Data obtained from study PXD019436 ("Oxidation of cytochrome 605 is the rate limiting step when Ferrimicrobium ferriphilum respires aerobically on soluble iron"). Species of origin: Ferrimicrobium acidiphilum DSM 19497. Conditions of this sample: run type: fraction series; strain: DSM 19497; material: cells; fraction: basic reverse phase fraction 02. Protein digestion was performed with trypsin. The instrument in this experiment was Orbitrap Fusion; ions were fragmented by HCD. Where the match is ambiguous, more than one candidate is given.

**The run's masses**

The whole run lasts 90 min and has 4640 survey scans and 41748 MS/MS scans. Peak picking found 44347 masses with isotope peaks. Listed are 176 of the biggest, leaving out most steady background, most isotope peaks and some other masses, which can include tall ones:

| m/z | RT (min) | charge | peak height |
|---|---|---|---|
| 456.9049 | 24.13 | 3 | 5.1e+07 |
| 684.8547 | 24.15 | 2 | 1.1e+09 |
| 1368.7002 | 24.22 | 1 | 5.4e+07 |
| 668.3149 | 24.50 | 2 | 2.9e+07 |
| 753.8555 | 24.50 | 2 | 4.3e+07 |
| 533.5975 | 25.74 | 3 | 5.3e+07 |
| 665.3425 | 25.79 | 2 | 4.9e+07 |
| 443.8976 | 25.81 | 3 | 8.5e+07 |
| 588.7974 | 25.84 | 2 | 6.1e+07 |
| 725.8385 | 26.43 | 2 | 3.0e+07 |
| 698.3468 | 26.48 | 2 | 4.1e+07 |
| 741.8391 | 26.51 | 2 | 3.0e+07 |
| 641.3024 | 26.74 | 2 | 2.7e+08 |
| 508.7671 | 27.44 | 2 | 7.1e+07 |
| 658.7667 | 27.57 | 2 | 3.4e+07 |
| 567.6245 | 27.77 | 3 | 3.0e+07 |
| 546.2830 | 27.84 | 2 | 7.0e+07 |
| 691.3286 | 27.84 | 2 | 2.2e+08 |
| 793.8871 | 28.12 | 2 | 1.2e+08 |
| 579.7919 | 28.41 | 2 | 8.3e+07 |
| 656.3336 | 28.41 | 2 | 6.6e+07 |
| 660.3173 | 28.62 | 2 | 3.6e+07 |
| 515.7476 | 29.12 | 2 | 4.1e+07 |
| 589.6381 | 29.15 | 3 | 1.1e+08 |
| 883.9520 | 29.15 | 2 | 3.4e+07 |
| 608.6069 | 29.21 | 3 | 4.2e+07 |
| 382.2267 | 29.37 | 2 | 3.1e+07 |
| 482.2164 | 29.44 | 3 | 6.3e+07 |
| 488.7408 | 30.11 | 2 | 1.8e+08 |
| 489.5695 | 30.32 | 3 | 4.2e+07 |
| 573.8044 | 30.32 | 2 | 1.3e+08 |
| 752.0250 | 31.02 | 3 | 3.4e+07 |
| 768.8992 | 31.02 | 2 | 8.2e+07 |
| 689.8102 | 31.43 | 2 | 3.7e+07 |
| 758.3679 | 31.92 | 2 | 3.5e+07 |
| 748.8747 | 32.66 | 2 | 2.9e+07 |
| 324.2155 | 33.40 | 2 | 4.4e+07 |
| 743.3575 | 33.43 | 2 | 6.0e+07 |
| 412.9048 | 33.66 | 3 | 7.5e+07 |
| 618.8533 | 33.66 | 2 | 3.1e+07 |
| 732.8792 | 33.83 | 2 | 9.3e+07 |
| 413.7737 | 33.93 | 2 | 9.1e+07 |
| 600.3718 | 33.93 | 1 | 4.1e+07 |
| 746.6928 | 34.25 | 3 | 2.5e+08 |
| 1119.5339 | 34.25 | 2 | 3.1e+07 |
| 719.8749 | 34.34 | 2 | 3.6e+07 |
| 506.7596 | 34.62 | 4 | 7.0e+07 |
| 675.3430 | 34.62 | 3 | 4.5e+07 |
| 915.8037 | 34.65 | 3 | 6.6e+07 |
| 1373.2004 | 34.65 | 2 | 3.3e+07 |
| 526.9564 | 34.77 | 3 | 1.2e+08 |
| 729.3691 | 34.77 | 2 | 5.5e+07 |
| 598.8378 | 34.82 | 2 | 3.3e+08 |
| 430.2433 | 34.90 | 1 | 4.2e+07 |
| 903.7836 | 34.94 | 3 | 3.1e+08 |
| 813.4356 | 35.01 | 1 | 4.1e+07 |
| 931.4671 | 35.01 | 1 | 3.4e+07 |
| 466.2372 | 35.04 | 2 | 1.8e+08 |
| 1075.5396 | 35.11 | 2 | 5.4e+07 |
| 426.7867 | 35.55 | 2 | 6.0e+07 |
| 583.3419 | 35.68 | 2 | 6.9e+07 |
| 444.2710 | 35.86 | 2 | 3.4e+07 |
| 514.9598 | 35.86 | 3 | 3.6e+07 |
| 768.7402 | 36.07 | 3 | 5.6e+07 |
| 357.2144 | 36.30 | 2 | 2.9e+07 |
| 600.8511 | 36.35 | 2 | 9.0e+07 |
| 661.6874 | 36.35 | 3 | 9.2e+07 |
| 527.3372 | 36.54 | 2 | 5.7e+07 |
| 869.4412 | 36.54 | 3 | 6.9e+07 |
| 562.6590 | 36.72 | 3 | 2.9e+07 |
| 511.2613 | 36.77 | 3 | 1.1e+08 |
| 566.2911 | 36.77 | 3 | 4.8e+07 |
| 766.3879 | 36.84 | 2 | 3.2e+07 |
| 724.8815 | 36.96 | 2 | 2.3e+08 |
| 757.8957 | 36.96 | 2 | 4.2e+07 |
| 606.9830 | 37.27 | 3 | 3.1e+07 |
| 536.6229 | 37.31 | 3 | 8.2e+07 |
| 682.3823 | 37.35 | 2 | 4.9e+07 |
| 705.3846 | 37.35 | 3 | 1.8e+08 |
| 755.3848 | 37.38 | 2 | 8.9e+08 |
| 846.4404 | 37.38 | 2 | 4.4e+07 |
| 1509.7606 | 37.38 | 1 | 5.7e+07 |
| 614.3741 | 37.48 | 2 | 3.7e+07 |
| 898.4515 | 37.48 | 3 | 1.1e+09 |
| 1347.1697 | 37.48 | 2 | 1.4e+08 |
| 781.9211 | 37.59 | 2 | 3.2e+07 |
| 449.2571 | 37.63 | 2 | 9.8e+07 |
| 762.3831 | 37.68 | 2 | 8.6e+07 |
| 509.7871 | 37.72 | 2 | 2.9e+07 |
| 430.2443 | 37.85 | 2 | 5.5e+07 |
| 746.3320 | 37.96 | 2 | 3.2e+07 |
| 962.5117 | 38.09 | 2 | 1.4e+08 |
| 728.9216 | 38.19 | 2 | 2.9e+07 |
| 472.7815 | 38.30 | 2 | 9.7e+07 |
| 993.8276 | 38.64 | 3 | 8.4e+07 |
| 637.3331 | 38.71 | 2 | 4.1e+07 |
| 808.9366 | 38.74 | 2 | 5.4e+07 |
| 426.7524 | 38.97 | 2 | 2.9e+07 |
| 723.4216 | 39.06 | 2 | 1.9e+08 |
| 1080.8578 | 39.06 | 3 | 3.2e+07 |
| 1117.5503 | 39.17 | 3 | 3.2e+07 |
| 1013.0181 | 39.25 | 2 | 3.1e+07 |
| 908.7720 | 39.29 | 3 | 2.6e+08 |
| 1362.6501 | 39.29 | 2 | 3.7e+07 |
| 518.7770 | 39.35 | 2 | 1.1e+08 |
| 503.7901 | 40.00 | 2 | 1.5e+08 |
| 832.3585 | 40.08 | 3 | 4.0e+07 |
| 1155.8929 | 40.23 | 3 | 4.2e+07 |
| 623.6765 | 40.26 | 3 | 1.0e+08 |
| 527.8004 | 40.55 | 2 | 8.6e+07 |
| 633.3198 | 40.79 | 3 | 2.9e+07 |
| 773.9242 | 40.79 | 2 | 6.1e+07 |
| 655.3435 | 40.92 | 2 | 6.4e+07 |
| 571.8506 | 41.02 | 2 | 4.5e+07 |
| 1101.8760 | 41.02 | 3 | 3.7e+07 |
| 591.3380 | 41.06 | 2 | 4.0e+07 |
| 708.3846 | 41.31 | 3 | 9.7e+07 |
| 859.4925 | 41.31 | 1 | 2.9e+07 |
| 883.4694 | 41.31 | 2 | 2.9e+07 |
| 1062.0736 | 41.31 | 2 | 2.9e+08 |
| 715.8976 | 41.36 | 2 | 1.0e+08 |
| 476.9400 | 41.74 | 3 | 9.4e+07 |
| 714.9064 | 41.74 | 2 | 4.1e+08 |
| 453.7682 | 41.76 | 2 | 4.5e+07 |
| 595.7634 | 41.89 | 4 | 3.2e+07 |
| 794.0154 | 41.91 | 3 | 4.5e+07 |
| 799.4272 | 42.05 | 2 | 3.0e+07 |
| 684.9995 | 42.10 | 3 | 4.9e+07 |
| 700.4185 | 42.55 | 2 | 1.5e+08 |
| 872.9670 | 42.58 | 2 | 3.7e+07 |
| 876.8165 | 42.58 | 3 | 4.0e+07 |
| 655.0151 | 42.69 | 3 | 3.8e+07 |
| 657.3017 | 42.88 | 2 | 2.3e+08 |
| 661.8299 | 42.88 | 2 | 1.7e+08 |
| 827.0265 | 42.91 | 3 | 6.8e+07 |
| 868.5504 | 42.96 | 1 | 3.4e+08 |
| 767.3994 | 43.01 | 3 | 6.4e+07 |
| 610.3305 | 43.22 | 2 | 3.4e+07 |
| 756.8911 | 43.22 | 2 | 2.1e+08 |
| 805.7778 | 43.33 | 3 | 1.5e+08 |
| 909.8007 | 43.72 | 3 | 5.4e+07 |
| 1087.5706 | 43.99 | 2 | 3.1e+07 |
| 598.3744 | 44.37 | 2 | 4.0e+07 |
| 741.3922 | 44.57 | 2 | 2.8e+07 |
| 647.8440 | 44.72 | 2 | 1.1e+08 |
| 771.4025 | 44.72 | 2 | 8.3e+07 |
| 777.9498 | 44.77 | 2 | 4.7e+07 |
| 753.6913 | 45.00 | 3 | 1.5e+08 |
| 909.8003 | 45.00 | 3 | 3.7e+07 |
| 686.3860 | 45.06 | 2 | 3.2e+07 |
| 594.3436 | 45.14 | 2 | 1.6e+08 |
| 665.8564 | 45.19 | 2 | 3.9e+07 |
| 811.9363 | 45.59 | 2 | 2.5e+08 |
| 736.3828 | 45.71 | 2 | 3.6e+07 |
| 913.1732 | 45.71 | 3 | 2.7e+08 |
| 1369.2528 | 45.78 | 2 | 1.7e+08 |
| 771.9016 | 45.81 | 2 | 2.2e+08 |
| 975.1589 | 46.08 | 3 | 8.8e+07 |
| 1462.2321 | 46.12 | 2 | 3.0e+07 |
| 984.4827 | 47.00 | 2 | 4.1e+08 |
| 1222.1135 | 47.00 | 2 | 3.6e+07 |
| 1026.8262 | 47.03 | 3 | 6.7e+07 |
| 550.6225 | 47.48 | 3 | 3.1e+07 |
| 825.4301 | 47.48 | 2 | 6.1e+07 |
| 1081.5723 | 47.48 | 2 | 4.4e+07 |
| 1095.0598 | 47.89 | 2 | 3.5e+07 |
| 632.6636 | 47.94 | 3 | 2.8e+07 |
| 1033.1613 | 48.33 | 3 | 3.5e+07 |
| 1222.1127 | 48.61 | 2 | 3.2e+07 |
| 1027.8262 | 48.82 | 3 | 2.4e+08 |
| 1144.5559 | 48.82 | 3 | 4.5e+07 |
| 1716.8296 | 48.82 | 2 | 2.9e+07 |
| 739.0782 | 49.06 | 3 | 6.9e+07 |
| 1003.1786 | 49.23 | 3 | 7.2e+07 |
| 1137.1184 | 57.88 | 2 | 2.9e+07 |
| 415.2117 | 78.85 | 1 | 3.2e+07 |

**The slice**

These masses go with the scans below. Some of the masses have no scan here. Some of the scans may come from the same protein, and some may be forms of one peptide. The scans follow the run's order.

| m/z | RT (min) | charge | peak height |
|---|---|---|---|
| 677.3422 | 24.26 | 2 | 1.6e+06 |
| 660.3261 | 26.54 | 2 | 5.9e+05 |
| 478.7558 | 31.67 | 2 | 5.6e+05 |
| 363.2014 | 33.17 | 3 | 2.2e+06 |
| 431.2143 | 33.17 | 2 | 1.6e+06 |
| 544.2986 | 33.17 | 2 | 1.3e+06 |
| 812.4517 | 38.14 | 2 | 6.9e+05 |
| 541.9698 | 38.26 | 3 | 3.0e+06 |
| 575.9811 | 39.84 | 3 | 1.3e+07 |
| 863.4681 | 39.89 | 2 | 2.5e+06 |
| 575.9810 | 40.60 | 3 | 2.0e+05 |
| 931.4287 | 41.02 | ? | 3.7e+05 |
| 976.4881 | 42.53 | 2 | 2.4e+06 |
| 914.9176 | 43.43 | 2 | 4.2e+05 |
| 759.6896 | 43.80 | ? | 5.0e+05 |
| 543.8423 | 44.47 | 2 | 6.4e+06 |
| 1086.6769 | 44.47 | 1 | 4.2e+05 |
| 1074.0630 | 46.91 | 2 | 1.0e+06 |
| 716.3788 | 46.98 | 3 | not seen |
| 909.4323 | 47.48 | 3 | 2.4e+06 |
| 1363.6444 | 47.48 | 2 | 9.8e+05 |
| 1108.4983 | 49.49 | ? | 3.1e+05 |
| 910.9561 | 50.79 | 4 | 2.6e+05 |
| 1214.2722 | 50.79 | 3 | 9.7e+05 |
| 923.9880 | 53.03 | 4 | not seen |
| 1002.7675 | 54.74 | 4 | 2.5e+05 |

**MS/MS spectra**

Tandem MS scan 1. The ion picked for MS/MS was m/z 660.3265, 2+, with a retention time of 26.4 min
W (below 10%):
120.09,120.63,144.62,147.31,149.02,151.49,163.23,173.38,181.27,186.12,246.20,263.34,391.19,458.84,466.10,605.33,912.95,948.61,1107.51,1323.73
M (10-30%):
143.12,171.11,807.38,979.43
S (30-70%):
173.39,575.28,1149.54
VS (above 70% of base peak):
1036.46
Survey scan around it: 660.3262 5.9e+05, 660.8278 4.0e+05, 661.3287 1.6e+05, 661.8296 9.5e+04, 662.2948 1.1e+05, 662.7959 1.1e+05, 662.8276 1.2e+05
Peaks accounted for:
391.19	y3 +SER
605.33	y5 +TI
807.38	y7 +SD
979.43	y9 +GD
1036.46	y10 +G
1149.54	y11 +I
575.28	y11++
171.11	b2 +AV
143.12	a2
What it could be: {"AVIGGDSDTISER": "99%"}
Protein: Proteasome subunit alpha 2 (prcA2, A0A0D8FY35)

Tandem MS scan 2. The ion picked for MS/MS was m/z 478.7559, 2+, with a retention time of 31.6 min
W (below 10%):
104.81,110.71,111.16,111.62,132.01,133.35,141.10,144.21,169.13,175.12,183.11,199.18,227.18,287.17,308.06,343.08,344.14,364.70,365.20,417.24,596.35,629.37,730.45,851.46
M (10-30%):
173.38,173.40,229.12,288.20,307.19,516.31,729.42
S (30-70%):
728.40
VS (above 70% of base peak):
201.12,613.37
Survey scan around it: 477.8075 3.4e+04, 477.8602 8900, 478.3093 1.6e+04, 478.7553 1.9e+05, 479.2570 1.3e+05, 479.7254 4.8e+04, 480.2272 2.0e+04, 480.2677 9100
Peaks accounted for:
175.12	y1 +R
288.20	y2 +I
417.24	y3 +E
516.31	y4 +V
613.37	y5 +P
307.19	y5++
728.40	y6 +D
364.70	y6++
229.12	b2 +DI
344.14	b3 +D
201.12	a2
What it could be: {"DIDPVEIR": "99%"}
Protein: Carbon monoxide dehydrogenase large chain (cutL4, A0A0D8FQ56)

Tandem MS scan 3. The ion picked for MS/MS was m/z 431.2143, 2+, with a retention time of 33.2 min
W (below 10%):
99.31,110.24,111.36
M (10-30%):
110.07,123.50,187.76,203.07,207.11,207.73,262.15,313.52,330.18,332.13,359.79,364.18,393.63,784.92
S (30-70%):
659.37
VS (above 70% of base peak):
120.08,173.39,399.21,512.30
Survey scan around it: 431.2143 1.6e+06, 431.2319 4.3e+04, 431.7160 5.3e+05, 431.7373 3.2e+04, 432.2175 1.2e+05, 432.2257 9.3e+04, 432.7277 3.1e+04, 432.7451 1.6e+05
Peaks accounted for:
262.15	y2 +SR
399.21	y3 +H
512.30	y4 +L
659.37	y5 +F
330.18	y5++
203.07	b2 +DS
332.13	b3-H2O
110.07	Imm-H
120.08	Imm-F
What it could be: {"DSFLHSR": "98%"}
Protein: Cytochrome c oxidase caa3 assembly factor (FEAC_03470, A0A0D8FXM7)

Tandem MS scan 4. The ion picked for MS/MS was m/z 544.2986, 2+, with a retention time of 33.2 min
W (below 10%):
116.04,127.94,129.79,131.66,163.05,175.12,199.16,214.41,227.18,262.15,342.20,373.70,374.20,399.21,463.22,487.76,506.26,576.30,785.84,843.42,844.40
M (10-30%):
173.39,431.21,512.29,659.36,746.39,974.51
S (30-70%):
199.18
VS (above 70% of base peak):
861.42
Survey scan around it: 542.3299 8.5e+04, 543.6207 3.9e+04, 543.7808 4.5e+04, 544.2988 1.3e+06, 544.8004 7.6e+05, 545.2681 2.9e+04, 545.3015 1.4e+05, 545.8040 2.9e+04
Against scan 3, the neutral mass is about 226.17 Da heavier. The two peak together, so the shorter may have broken off the longer in the ion source. The peaks in common include that scan's y2, y3, y4 and y5.
Peaks accounted for:
175.12	y1 +R
262.15	y2 +S
399.21	y3 +H
512.29	y4 +L
659.36	y5 +F
746.39	y6 +S
373.70	y6++
861.42	y7 +D
431.21	y7++
974.51	y8 +I
487.76	y8++
227.18	b2 +LI
342.20	b3 +D
576.30	b5 +SF
843.42	y7-H2O
844.40	y7-NH3
199.18	a2
463.22	internal IDSF
What it could be: {"LIDSFLHSR": "99%"}
Protein: Cytochrome c oxidase caa3 assembly factor (FEAC_03470, A0A0D8FXM7)

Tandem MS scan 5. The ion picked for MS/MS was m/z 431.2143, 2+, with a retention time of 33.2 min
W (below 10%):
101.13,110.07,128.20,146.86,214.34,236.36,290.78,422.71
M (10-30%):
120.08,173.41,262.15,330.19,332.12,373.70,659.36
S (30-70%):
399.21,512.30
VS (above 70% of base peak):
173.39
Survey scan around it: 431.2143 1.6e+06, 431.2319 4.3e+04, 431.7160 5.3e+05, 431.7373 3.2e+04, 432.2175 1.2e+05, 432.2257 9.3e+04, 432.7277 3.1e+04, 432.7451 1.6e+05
The same precursor as scan 3 and at about the same time. Recurring here: that scan's y2, y3, y4, y5 and y5++.
Peaks accounted for:
262.15	y2 +SR
399.21	y3 +H
512.30	y4 +L
659.36	y5 +F
330.19	y5++
373.70	y6++ +S
332.12	b3-H2O
110.07	Imm-H
120.08	Imm-F
What it could be: {"DSFLHSR": "99%"}
Protein: Cytochrome c oxidase caa3 assembly factor (FEAC_03470, A0A0D8FXM7)

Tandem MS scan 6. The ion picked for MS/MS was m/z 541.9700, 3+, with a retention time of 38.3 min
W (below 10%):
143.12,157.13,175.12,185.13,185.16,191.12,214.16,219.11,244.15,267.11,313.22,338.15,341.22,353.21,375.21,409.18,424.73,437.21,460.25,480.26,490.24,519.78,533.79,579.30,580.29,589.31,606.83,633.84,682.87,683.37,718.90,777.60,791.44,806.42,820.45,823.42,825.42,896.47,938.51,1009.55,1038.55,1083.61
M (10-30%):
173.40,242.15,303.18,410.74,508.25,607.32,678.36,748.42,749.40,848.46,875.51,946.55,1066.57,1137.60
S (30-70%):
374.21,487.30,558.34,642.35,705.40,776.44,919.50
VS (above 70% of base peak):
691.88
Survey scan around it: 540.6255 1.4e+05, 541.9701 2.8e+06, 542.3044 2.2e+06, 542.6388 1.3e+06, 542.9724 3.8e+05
Peaks accounted for:
175.12	y1 +R
303.18	y2 +Q
374.21	y3 +A
487.30	y4 +L
244.15	y4++
558.34	y5 +A
705.40	y6 +F
353.21	y6++
776.44	y7 +A
875.51	y8 +V
946.55	y9 +A
1083.61	y10 +H
606.83	y11++ +E
642.35	y12++ +A
691.88	y13++ +V
748.42	y14++ +I
242.15	b3 +AGI
341.22	b4 +V
678.36	b7 +AEH
749.40	b8 +A
848.46	b9 +V
424.73	b9++
919.50	b10 +A
460.25	b10++
1066.57	b11 +F
533.79	b11++
1137.60	b12 +A
682.87	y13-H2O++
683.37	y13-NH3++
214.16	a3
313.22	a4
157.13	internal AL-CO
185.13	internal AL
191.12	internal AF-CO
219.11	internal AF
267.11	internal EH
338.15	internal AEH
409.18	internal AEHA
437.21	internal VAEH
What it could be: {"AGIVAEHAVAFALAQR": "99%"}
Protein: Carbon monoxide dehydrogenase large chain (cutL4, A0A0D8FQ56)

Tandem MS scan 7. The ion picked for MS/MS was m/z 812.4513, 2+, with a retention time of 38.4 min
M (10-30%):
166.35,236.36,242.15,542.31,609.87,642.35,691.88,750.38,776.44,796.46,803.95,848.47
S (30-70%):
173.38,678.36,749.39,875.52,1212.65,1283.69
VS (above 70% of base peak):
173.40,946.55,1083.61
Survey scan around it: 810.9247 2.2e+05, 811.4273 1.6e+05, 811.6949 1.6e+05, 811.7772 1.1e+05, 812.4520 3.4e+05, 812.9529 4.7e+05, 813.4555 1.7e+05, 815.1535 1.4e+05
The same neutral mass as scan 6, in a different charge state and at about the same time. The peaks in common include that scan's b8, b9, y7, y8, y9, y10, y12++ and y13++.
Peaks accounted for:
776.44	y7
875.52	y8 +V
946.55	y9 +A
1083.61	y10 +H
542.31	y10++
1212.65	y11 +E
1283.69	y12 +A
642.35	y12++
691.88	y13++ +V
242.15	b3 +AGI
678.36	b7
749.39	b8 +A
848.47	b9 +V
803.95	parent-NH3++
What it could be: {"AGIVAEHAVAFALAQR": "90%"}
Protein: Carbon monoxide dehydrogenase large chain (cutL4, A0A0D8FQ56)

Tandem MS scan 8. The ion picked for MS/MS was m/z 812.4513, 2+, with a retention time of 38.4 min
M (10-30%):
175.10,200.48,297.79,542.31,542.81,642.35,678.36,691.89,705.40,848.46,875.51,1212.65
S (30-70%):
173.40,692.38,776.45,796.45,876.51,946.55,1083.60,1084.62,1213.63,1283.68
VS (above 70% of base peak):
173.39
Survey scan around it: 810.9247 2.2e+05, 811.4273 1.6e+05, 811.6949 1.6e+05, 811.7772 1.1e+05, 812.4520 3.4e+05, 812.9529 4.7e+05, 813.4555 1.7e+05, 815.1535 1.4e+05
Same precursor as scan 7 and at about the same time. The peaks in common include that scan's y8, y9, y10, y10++, y11, y12, y12++ and y13++.
Peaks accounted for:
705.40	y6
776.45	y7 +A
875.51	y8 +V
946.55	y9 +A
1083.60	y10 +H
542.31	y10++
1212.65	y11 +E
1283.68	y12 +A
642.35	y12++
691.89	y13++ +V
678.36	b7
848.46	b9 +AV
542.81	y10++ M+1
692.38	y13++ M+1
What it could be: {"AGIVAEHAVAFALAQR": "99%"}
Protein: Carbon monoxide dehydrogenase large chain (cutL4, A0A0D8FQ56)

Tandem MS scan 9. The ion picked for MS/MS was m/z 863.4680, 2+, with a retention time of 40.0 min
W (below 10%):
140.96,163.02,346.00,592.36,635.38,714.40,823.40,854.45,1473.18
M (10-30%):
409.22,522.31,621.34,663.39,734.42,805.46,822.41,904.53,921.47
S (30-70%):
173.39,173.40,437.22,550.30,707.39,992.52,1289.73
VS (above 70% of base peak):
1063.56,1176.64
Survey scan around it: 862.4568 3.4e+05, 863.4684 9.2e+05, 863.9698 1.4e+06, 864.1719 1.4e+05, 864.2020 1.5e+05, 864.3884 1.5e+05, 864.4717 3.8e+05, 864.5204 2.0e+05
Peaks accounted for:
707.39	y5
822.41	y6 +D
992.52	y8 +AV
1063.56	y9 +A
1176.64	y10 +L
1289.73	y11 +L
437.22	b4
550.30	b5 +L
663.39	b6 +L
734.42	b7 +A
805.46	b8 +A
904.53	b9 +V
409.22	a4
522.31	a5
What it could be: {"ALDHLLAAVDYQQLR": "99%"}
Protein: Carbon monoxide dehydrogenase large chain (cutL4, A0A0D8FQ56)

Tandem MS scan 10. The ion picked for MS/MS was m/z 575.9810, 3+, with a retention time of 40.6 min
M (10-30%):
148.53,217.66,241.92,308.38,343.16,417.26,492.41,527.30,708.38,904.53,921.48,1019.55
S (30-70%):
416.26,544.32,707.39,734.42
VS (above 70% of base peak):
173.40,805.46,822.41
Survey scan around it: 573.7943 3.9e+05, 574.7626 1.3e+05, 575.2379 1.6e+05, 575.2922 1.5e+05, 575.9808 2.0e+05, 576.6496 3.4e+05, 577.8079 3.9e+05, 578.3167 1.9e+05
Same neutral mass as scan 9, at another charge. The peaks in common include scan 9's b7, b8, b9, y5 and y6.
Peaks accounted for:
416.26	y3 +QLR
544.32	y4 +Q
707.39	y5 +Y
822.41	y6 +D
921.48	y7 +V
734.42	b7
805.46	b8 +A
904.53	b9 +V
1019.55	b10 +D
527.30	y4-NH3
What it could be: {"ALDHLLAAVDYQQLR": "90%"}
Protein: Carbon monoxide dehydrogenase large chain (cutL4, A0A0D8FQ56)

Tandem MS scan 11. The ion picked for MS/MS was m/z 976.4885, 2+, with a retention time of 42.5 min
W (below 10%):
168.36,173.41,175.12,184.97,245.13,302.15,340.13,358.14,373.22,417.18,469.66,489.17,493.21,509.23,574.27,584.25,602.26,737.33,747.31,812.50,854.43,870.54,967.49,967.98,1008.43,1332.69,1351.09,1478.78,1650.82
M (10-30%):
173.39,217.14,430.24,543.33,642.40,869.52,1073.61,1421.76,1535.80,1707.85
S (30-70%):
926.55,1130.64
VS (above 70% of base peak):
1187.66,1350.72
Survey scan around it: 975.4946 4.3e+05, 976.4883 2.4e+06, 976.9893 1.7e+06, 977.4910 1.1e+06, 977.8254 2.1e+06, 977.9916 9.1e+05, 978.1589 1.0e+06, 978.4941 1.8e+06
Peaks accounted for:
175.12	y1 +R
373.22	y3 +PT
430.24	y4 +G
543.33	y5 +L
642.40	y6 +V
812.50	y8 +GL
869.52	y9 +G
926.55	y10 +G
1073.61	y11 +F
1130.64	y12 +G
1187.66	y13 +G
1350.72	y14 +Y
1421.76	y15 +A
1478.78	y16 +G
1535.80	y17 +G
1650.82	y18 +D
1707.85	y19 +G
854.43	y19++
245.13	b2 +MI
302.15	b3 +G
417.18	b4 +D
602.26	b7 +GGA
584.25	b7-H2O
747.31	b8-H2O
1008.43	b11-H2O
217.14	a2
574.27	a7
967.49	parent-H2O++
967.98	parent-NH3++
What it could be: {"MIGDGGAYGGFGGGLVLGPTR": "99%"}
Protein: Carbon monoxide dehydrogenase large chain (cutL4, A0A0D8FQ56)

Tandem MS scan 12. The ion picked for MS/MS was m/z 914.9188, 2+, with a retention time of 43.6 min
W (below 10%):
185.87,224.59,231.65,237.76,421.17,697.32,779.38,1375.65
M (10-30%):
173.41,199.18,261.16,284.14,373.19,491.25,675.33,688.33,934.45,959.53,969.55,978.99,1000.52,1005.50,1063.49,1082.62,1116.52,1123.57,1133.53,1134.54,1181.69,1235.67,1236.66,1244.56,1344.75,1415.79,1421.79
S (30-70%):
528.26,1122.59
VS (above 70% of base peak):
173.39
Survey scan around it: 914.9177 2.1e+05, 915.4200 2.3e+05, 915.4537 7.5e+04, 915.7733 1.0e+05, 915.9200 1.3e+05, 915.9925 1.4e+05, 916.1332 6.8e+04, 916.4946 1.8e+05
Peaks accounted for:
284.14	y3 +GAH
528.26	y5 +PF
675.33	y6 +F
934.45	y9 +SAT
1005.50	y10 +A
1133.53	y11 +Q
421.17	b4
1116.52	y11-NH3
1244.56	y12-NH3
373.19	internal PFGA
What it could be: {"ASFDFQQASATFPFGAH": "90%"}
Protein: Carbon monoxide dehydrogenase large chain (cutL4, A0A0D8FQ56)

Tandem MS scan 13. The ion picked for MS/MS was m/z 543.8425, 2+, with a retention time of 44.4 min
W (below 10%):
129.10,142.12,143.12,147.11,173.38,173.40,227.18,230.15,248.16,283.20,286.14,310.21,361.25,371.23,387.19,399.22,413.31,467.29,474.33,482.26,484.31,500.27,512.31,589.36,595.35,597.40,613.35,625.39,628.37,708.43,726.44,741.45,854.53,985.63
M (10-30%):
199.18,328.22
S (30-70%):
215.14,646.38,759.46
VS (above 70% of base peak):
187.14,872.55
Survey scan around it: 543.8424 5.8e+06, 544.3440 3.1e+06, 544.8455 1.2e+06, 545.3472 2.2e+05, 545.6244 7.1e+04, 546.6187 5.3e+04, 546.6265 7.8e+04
Peaks accounted for:
147.11	y1 +K
248.16	y2 +T
361.25	y3 +L
474.33	y4 +L
589.36	y5 +D
646.38	y6 +G
759.46	y7 +I
872.55	y8 +L
985.63	y9 +L
215.14	b2 +TL
328.22	b3 +L
613.35	b6 +IGD
726.44	b7 +L
129.10	y1-H2O
230.15	y2-H2O
628.37	y6-H2O
741.45	y7-H2O
371.23	y7-H2O++
854.53	y8-H2O
484.31	y9-H2O++
310.21	b3-H2O
595.35	b6-H2O
708.43	b7-H2O
187.14	a2
199.18	internal LL-CO
227.18	internal LL
286.14	internal IGD
399.22	internal LIGD
What it could be: {"TLLIGDLLTK": "99%"}
Protein: Major facilitator superfamily protein (FEAC_11860, A0A0D8FUV4)

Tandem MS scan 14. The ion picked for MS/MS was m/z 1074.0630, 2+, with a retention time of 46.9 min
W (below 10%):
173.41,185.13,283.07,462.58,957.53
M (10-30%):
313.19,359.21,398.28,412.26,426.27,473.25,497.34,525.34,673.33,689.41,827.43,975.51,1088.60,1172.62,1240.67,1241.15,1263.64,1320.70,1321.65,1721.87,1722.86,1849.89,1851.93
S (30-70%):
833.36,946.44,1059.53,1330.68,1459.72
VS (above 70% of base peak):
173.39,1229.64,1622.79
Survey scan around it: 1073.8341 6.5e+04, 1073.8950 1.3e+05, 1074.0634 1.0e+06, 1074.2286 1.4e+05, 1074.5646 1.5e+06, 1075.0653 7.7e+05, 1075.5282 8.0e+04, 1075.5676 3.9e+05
Peaks accounted for:
359.21	y3 +PSR
473.25	y4 +N
673.33	y6 +AE
833.36	y7 +C[Carbamidomethyl]
946.44	y8 +L
1059.53	y9 +L
1172.62	y10 +I
1229.64	y11 +G
1330.68	y12 +T
1459.72	y13 +E
1622.79	y14 +Y
1721.87	y15 +V
185.13	b2 +AL
426.27	b5 +IGA
525.34	b6 +V
975.51	b10
1088.60	b11 +I
398.28	a5
1722.86	y15 M+1
What it could be: {"ALIGAVYETGILLC[Carbamidomethyl]AENPSR": "99%"}
Protein: Proteasome subunit alpha 2 (prcA2, A0A0D8FY35)

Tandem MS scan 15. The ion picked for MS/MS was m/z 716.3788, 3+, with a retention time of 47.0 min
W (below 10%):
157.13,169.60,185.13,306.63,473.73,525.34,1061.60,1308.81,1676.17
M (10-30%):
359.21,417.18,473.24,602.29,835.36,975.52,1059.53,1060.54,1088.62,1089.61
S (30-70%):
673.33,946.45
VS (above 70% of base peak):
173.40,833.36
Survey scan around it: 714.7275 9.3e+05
Same neutral mass as scan 14, in a different charge state and at about the same time. Recurring here: scan 14's b6, b10, y3, y4, y6, y7, y8 and y9.
Peaks accounted for:
359.21	y3 +PSR
473.24	y4 +N
602.29	y5 +E
673.33	y6 +A
833.36	y7 +C[Carbamidomethyl]
417.18	y7++
946.45	y8 +L
1059.53	y9 +L
185.13	b2 +AL
525.34	b6
975.52	b10
157.13	a2
1060.54	y9 M+1
What it could be: {"ALIGAVYETGILLC[Carbamidomethyl]AENPSR": "99%"}
Protein: Proteasome subunit alpha 2 (prcA2, A0A0D8FY35)

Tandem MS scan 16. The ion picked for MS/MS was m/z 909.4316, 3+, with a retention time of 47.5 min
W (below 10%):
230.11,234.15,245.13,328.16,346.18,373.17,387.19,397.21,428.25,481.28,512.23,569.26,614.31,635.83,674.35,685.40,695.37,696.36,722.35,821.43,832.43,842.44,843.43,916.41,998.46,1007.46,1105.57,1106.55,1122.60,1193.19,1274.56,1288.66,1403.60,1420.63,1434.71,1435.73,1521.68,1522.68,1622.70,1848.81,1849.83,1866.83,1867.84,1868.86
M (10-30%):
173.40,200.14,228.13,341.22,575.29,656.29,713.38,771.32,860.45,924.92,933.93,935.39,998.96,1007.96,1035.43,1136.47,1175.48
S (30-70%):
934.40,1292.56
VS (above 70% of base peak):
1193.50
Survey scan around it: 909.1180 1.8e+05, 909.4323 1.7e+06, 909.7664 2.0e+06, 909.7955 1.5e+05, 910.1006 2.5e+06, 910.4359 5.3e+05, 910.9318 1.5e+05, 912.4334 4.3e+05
Peaks accounted for:
234.15	y2 +SK
397.21	y3 +Y
512.23	y4 +D
569.26	y5 +G
656.29	y6 +S
771.32	y7 +D
1035.43	y9 +TY
1136.47	y10 +T
1193.50	y11 +G
1292.56	y12 +V
1420.63	y13 +Q
1521.68	y14 +T
1622.70	y15 +T
1866.83	y17 +PF
933.93	y17++
1007.46	y18++ +F
228.13	b2 +NL
341.22	b3 +L
428.25	b4 +S
614.31	b6 +AD
713.38	b7 +V
860.45	b8 +F
1434.71	b13
1175.48	y11-H2O
1274.56	y12-H2O
1403.60	y13-NH3
1848.81	y17-H2O
1849.83	y17-NH3
924.92	y17-H2O++
998.46	y18-H2O++
998.96	y18-NH3++
481.28	b5-H2O
695.37	b7-H2O
696.36	b7-NH3
842.44	b8-H2O
843.43	b8-NH3
1288.66	b12-H2O
200.14	a2
230.11	internal TQ
245.13	internal FP
328.16	internal PFT-H2O
346.18	internal PFT
373.17	internal SADV
575.29	internal PFTTQ
674.35	internal PFTTQV
1007.96	y18++ M+1
1435.73	b13 M+1
1522.68	y14 M+1
1867.84	y17 M+1
What it could be: {"NLLSADVFPFTTQVGTTYDSGDYSK": "99%"}
Protein: Carbon monoxide dehydrogenase large chain (cutL4, A0A0D8FQ56)

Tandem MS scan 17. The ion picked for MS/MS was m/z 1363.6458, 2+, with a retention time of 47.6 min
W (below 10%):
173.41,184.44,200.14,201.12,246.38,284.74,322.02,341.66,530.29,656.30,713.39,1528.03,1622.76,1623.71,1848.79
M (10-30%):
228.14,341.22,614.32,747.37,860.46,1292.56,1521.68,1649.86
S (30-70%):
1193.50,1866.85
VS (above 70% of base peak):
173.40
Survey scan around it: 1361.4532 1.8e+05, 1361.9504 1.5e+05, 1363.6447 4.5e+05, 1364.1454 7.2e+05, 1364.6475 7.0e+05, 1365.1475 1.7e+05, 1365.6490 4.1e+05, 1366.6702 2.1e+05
Same neutral mass as scan 16, at another charge and at about the same time. Recurring here: scan 16's b6, b7, b8, y6, y11, y12, y14 and y17.
Peaks accounted for:
656.30	y6
1193.50	y11
1292.56	y12 +V
1521.68	y14 +TQ
1622.76	y15 +T
1866.85	y17 +PF
228.14	b2 +NL
341.22	b3 +L
614.32	b6 +SAD
713.39	b7 +V
860.46	b8 +F
200.14	a2
What it could be: {"NLLSADVFPFTTQVGTTYDSGDYSK": "90%"}
Protein: Carbon monoxide dehydrogenase large chain (cutL4, A0A0D8FQ56)

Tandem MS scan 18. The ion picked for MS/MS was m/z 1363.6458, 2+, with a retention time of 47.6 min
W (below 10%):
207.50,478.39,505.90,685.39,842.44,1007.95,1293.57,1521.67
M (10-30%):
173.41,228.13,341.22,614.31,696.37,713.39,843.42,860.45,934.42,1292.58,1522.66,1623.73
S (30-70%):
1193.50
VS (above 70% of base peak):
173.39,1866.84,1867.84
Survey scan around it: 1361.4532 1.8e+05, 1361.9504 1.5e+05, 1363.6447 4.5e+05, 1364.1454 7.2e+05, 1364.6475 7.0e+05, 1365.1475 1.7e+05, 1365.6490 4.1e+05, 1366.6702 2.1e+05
Same precursor as scan 17 and at about the same time. The peaks in common include scan 17's b3, b6, b7, b8, y11, y12, y14 and y17.
Peaks accounted for:
1193.50	y11
1292.58	y12 +V
1521.67	y14 +TQ
1866.84	y17 +PFT
228.13	b2 +NL
341.22	b3 +L
614.31	b6 +SAD
713.39	b7 +V
860.45	b8 +F
696.37	b7-NH3
842.44	b8-H2O
843.42	b8-NH3
685.39	a7
1867.84	y17 M+1
What it could be: {"NLLSADVFPFTTQVGTTYDSGDYSK": "90%"}
Protein: Carbon monoxide dehydrogenase large chain (cutL4, A0A0D8FQ56)

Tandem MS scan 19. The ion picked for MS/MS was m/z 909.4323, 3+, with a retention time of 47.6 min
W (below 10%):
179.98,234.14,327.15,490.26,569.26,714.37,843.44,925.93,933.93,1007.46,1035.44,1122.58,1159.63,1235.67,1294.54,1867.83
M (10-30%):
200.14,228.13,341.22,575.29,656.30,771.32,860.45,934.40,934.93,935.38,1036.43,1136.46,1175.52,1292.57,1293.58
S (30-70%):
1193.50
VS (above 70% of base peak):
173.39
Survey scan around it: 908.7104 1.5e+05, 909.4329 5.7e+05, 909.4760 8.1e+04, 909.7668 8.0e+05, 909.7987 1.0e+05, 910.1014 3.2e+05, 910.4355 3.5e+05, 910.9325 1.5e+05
Same neutral mass as scan 17, in a different charge state and at about the same time. Recurring here: scan 17's b2, b3, b8, y6, y11 and y12.
Peaks accounted for:
234.14	y2 +SK
569.26	y5 +GDY
656.30	y6 +S
771.32	y7 +D
1035.44	y9 +TY
1136.46	y10 +T
1193.50	y11 +G
1292.57	y12 +V
933.93	y17++
1007.46	y18++ +F
228.13	b2 +NL
341.22	b3 +L
860.45	b8
843.44	b8-NH3
200.14	a2
575.29	internal PFTTQ
1036.43	y9 M+1
1293.58	y12 M+1
What it could be: {"NLLSADVFPFTTQVGTTYDSGDYSK": "99%"}
Protein: Carbon monoxide dehydrogenase large chain (cutL4, A0A0D8FQ56)

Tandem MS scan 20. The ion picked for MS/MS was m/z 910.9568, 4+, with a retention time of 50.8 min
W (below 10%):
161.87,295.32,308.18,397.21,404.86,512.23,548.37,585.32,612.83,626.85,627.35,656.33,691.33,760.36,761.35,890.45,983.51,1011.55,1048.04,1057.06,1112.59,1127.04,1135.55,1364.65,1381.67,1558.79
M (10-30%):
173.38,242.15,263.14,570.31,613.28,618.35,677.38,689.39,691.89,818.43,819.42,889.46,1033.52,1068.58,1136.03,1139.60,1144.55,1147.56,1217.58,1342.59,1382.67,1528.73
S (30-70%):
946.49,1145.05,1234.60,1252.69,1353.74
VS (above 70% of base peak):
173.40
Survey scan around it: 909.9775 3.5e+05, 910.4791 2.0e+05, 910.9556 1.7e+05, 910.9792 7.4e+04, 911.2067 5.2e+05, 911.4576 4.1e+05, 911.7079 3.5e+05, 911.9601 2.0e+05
Peaks accounted for:
618.35	y6
689.39	y7 +A
818.43	y8 +E
889.46	y9 +A
946.49	y10 +G
1033.52	y11 +S
1147.56	y12 +N
1234.60	y13 +S
1381.67	y14 +F
691.33	y14++
1528.73	y15 +F
1144.55	y22++
242.15	b2 +LQ
1068.58	b9
1139.60	b10 +A
570.31	b10++
1252.69	b11 +I
626.85	b11++
1353.74	b12 +T
677.38	b12++
983.51	b18++
1057.06	b19++ +F
1217.58	y13-NH3
1364.65	y14-NH3
1135.55	y22-H2O++
1136.03	y22-NH3++
1048.04	b19-H2O++
397.21	internal PEGI
627.35	b11++ M+1
1145.05	y22++ M+1
1382.67	y14 M+1
What it could be: {"LQELADRLEAITPEGIDTFFFSNSGAEATEAAVK": "90%"}
Protein: (S)-3-amino-2-methylpropionate transaminase (davT1, A0A0D8FYL7)

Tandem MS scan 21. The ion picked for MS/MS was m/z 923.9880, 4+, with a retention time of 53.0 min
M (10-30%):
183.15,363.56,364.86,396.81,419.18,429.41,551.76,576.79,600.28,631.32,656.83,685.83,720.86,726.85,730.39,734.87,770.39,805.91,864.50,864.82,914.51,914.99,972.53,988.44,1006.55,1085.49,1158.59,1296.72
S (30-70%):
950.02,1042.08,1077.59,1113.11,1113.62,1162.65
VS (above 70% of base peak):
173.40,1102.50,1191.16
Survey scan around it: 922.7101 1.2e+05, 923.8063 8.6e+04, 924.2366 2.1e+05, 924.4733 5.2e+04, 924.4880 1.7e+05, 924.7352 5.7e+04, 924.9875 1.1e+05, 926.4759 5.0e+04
Peaks accounted for:
631.32	y6
730.39	y7 +V
1158.59	y11
914.51	y17++
950.02	y18++ +A
1006.55	y19++ +I
1042.08	y20++ +A
1077.59	y21++ +A
1113.11	y22++ +A
1162.65	y23++ +V
1191.16	y24++ +G
864.50	y26+++ +PI
988.44	b11
1102.50	b12 +N
551.76	b12++
600.28	b13++ +P
656.83	b14++ +I
734.87	b16++ +GV
770.39	b17++ +A
805.91	b18++ +A
1085.49	b12-NH3
1113.62	y22++ M+1
What it could be: {"TVGSHGGTYGANPIGVAAAIATIDVIKEEGLVENAAAR": "90%"}
Protein: (S)-3-amino-2-methylpropionate transaminase (davT1, A0A0D8FYL7)

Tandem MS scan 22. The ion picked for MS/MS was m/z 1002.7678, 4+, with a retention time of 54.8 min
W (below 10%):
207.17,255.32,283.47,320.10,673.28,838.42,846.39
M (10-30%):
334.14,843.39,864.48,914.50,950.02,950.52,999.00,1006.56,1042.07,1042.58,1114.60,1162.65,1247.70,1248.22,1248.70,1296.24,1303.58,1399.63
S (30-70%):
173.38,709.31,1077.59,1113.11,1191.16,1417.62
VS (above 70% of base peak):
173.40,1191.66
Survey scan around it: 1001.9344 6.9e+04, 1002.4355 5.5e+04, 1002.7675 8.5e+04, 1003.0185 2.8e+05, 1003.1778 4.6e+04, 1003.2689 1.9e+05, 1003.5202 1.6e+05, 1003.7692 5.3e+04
Against scan 21, this peptide measures about 315.12 Da heavier. The peaks in common include scan 21's y18++, y19++, y20++, y21++, y22++, y23++, y24++ and y26+++. Moved by the same mass, divided by the ion's charge: scan 21's b11 to 1303.58 (b13 here), b12 to 1417.62 (b14 here), b12++ to 709.31 (b14++ here).
Peaks accounted for:
914.50	y17++
950.02	y18++ +A
1006.56	y19++ +I
1042.07	y20++ +A
1077.59	y21++ +A
1113.11	y22++ +A
1162.65	y23++ +V
1191.16	y24++ +G
1247.70	y25++ +I
1296.24	y26++ +P
864.48	y26+++
1303.58	b13
1417.62	b14 +N
709.31	b14++
950.52	y18++ M+1
1042.58	y20++ M+1
1191.66	y24++ M+1
What it could be: {"EWTVGSHGGTYGANPIGVAAAIATIDVIKEEGLVENAAAR": "90%"}
Protein: (S)-3-amino-2-methylpropionate transaminase (davT1, A0A0D8FYL7)

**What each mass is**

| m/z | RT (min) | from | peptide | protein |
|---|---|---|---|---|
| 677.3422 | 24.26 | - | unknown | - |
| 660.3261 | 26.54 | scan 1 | AVIGGDSDTISER | prcA2 |
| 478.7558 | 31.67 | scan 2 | DIDPVEIR | cutL4 |
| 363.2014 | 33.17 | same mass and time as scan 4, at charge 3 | LIDSFLHSR | Cytochrome c oxidase caa3 assembly factor (A0A0D8FXM7) |
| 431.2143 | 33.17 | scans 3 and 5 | DSFLHSR | Cytochrome c oxidase caa3 assembly factor (A0A0D8FXM7) |
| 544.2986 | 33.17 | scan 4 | LIDSFLHSR | Cytochrome c oxidase caa3 assembly factor (A0A0D8FXM7) |
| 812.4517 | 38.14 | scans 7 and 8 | AGIVAEHAVAFALAQR | cutL4 |
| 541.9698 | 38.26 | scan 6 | AGIVAEHAVAFALAQR | cutL4 |
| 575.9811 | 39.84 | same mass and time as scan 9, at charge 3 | ALDHLLAAVDYQQLR | cutL4 |
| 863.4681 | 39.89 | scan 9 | ALDHLLAAVDYQQLR | cutL4 |
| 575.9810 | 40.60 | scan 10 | ALDHLLAAVDYQQLR | cutL4 |
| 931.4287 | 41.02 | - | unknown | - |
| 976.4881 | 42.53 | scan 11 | MIGDGGAYGGFGGGLVLGPTR | cutL4 |
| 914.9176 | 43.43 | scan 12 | ASFDFQQASATFPFGAH | cutL4 |
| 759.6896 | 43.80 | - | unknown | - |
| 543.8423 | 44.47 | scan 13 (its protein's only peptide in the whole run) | TLLIGDLLTK | Major facilitator superfamily protein (A0A0D8FUV4) (rests on one peptide) |
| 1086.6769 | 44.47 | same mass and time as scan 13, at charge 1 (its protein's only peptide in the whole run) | TLLIGDLLTK | Major facilitator superfamily protein (A0A0D8FUV4) (rests on one peptide) |
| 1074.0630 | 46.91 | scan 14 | ALIGAVYETGILLC[Carbamidomethyl]AENPSR | prcA2 |
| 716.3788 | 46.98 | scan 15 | ALIGAVYETGILLC[Carbamidomethyl]AENPSR | prcA2 |
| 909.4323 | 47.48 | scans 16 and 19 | NLLSADVFPFTTQVGTTYDSGDYSK | cutL4 |
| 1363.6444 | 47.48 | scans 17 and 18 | NLLSADVFPFTTQVGTTYDSGDYSK | cutL4 |
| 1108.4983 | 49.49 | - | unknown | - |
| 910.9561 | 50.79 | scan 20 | LQELADRLEAITPEGIDTFFFSNSGAEATEAAVK | davT1 |
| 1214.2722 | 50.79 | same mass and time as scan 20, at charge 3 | LQELADRLEAITPEGIDTFFFSNSGAEATEAAVK | davT1 |
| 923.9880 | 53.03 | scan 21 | TVGSHGGTYGANPIGVAAAIATIDVIKEEGLVENAAAR | davT1 |
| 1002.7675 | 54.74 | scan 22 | EWTVGSHGGTYGANPIGVAAAIATIDVIKEEGLVENAAAR | davT1 |

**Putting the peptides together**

- Scans 1, 14 and 15: 2 peptides of Proteasome subunit alpha 2 (prcA2, A0A0D8FY35). These scans cover residues 29-48 and 152-164 of its 228 residues.
- Scans 2, 6, 7, 8, 9, 10, 11, 12, 16, 17, 18 and 19: 6 peptides of Carbon monoxide dehydrogenase large chain (cutL4, A0A0D8FQ56). These scans cover residues 248-263, 308-328, 381-388, 391-430 and 598-614 of its 792 residues.
- Scans 3, 4 and 5: 2 peptides of Cytochrome c oxidase caa3 assembly factor (FEAC_03470, A0A0D8FXM7). These scans cover residues 116-124 of its 357 residues.
- Scans 20, 21 and 22: 3 peptides of (S)-3-amino-2-methylpropionate transaminase (davT1, A0A0D8FYL7). These scans cover residues 75-108 and 281-320 of its 418 residues.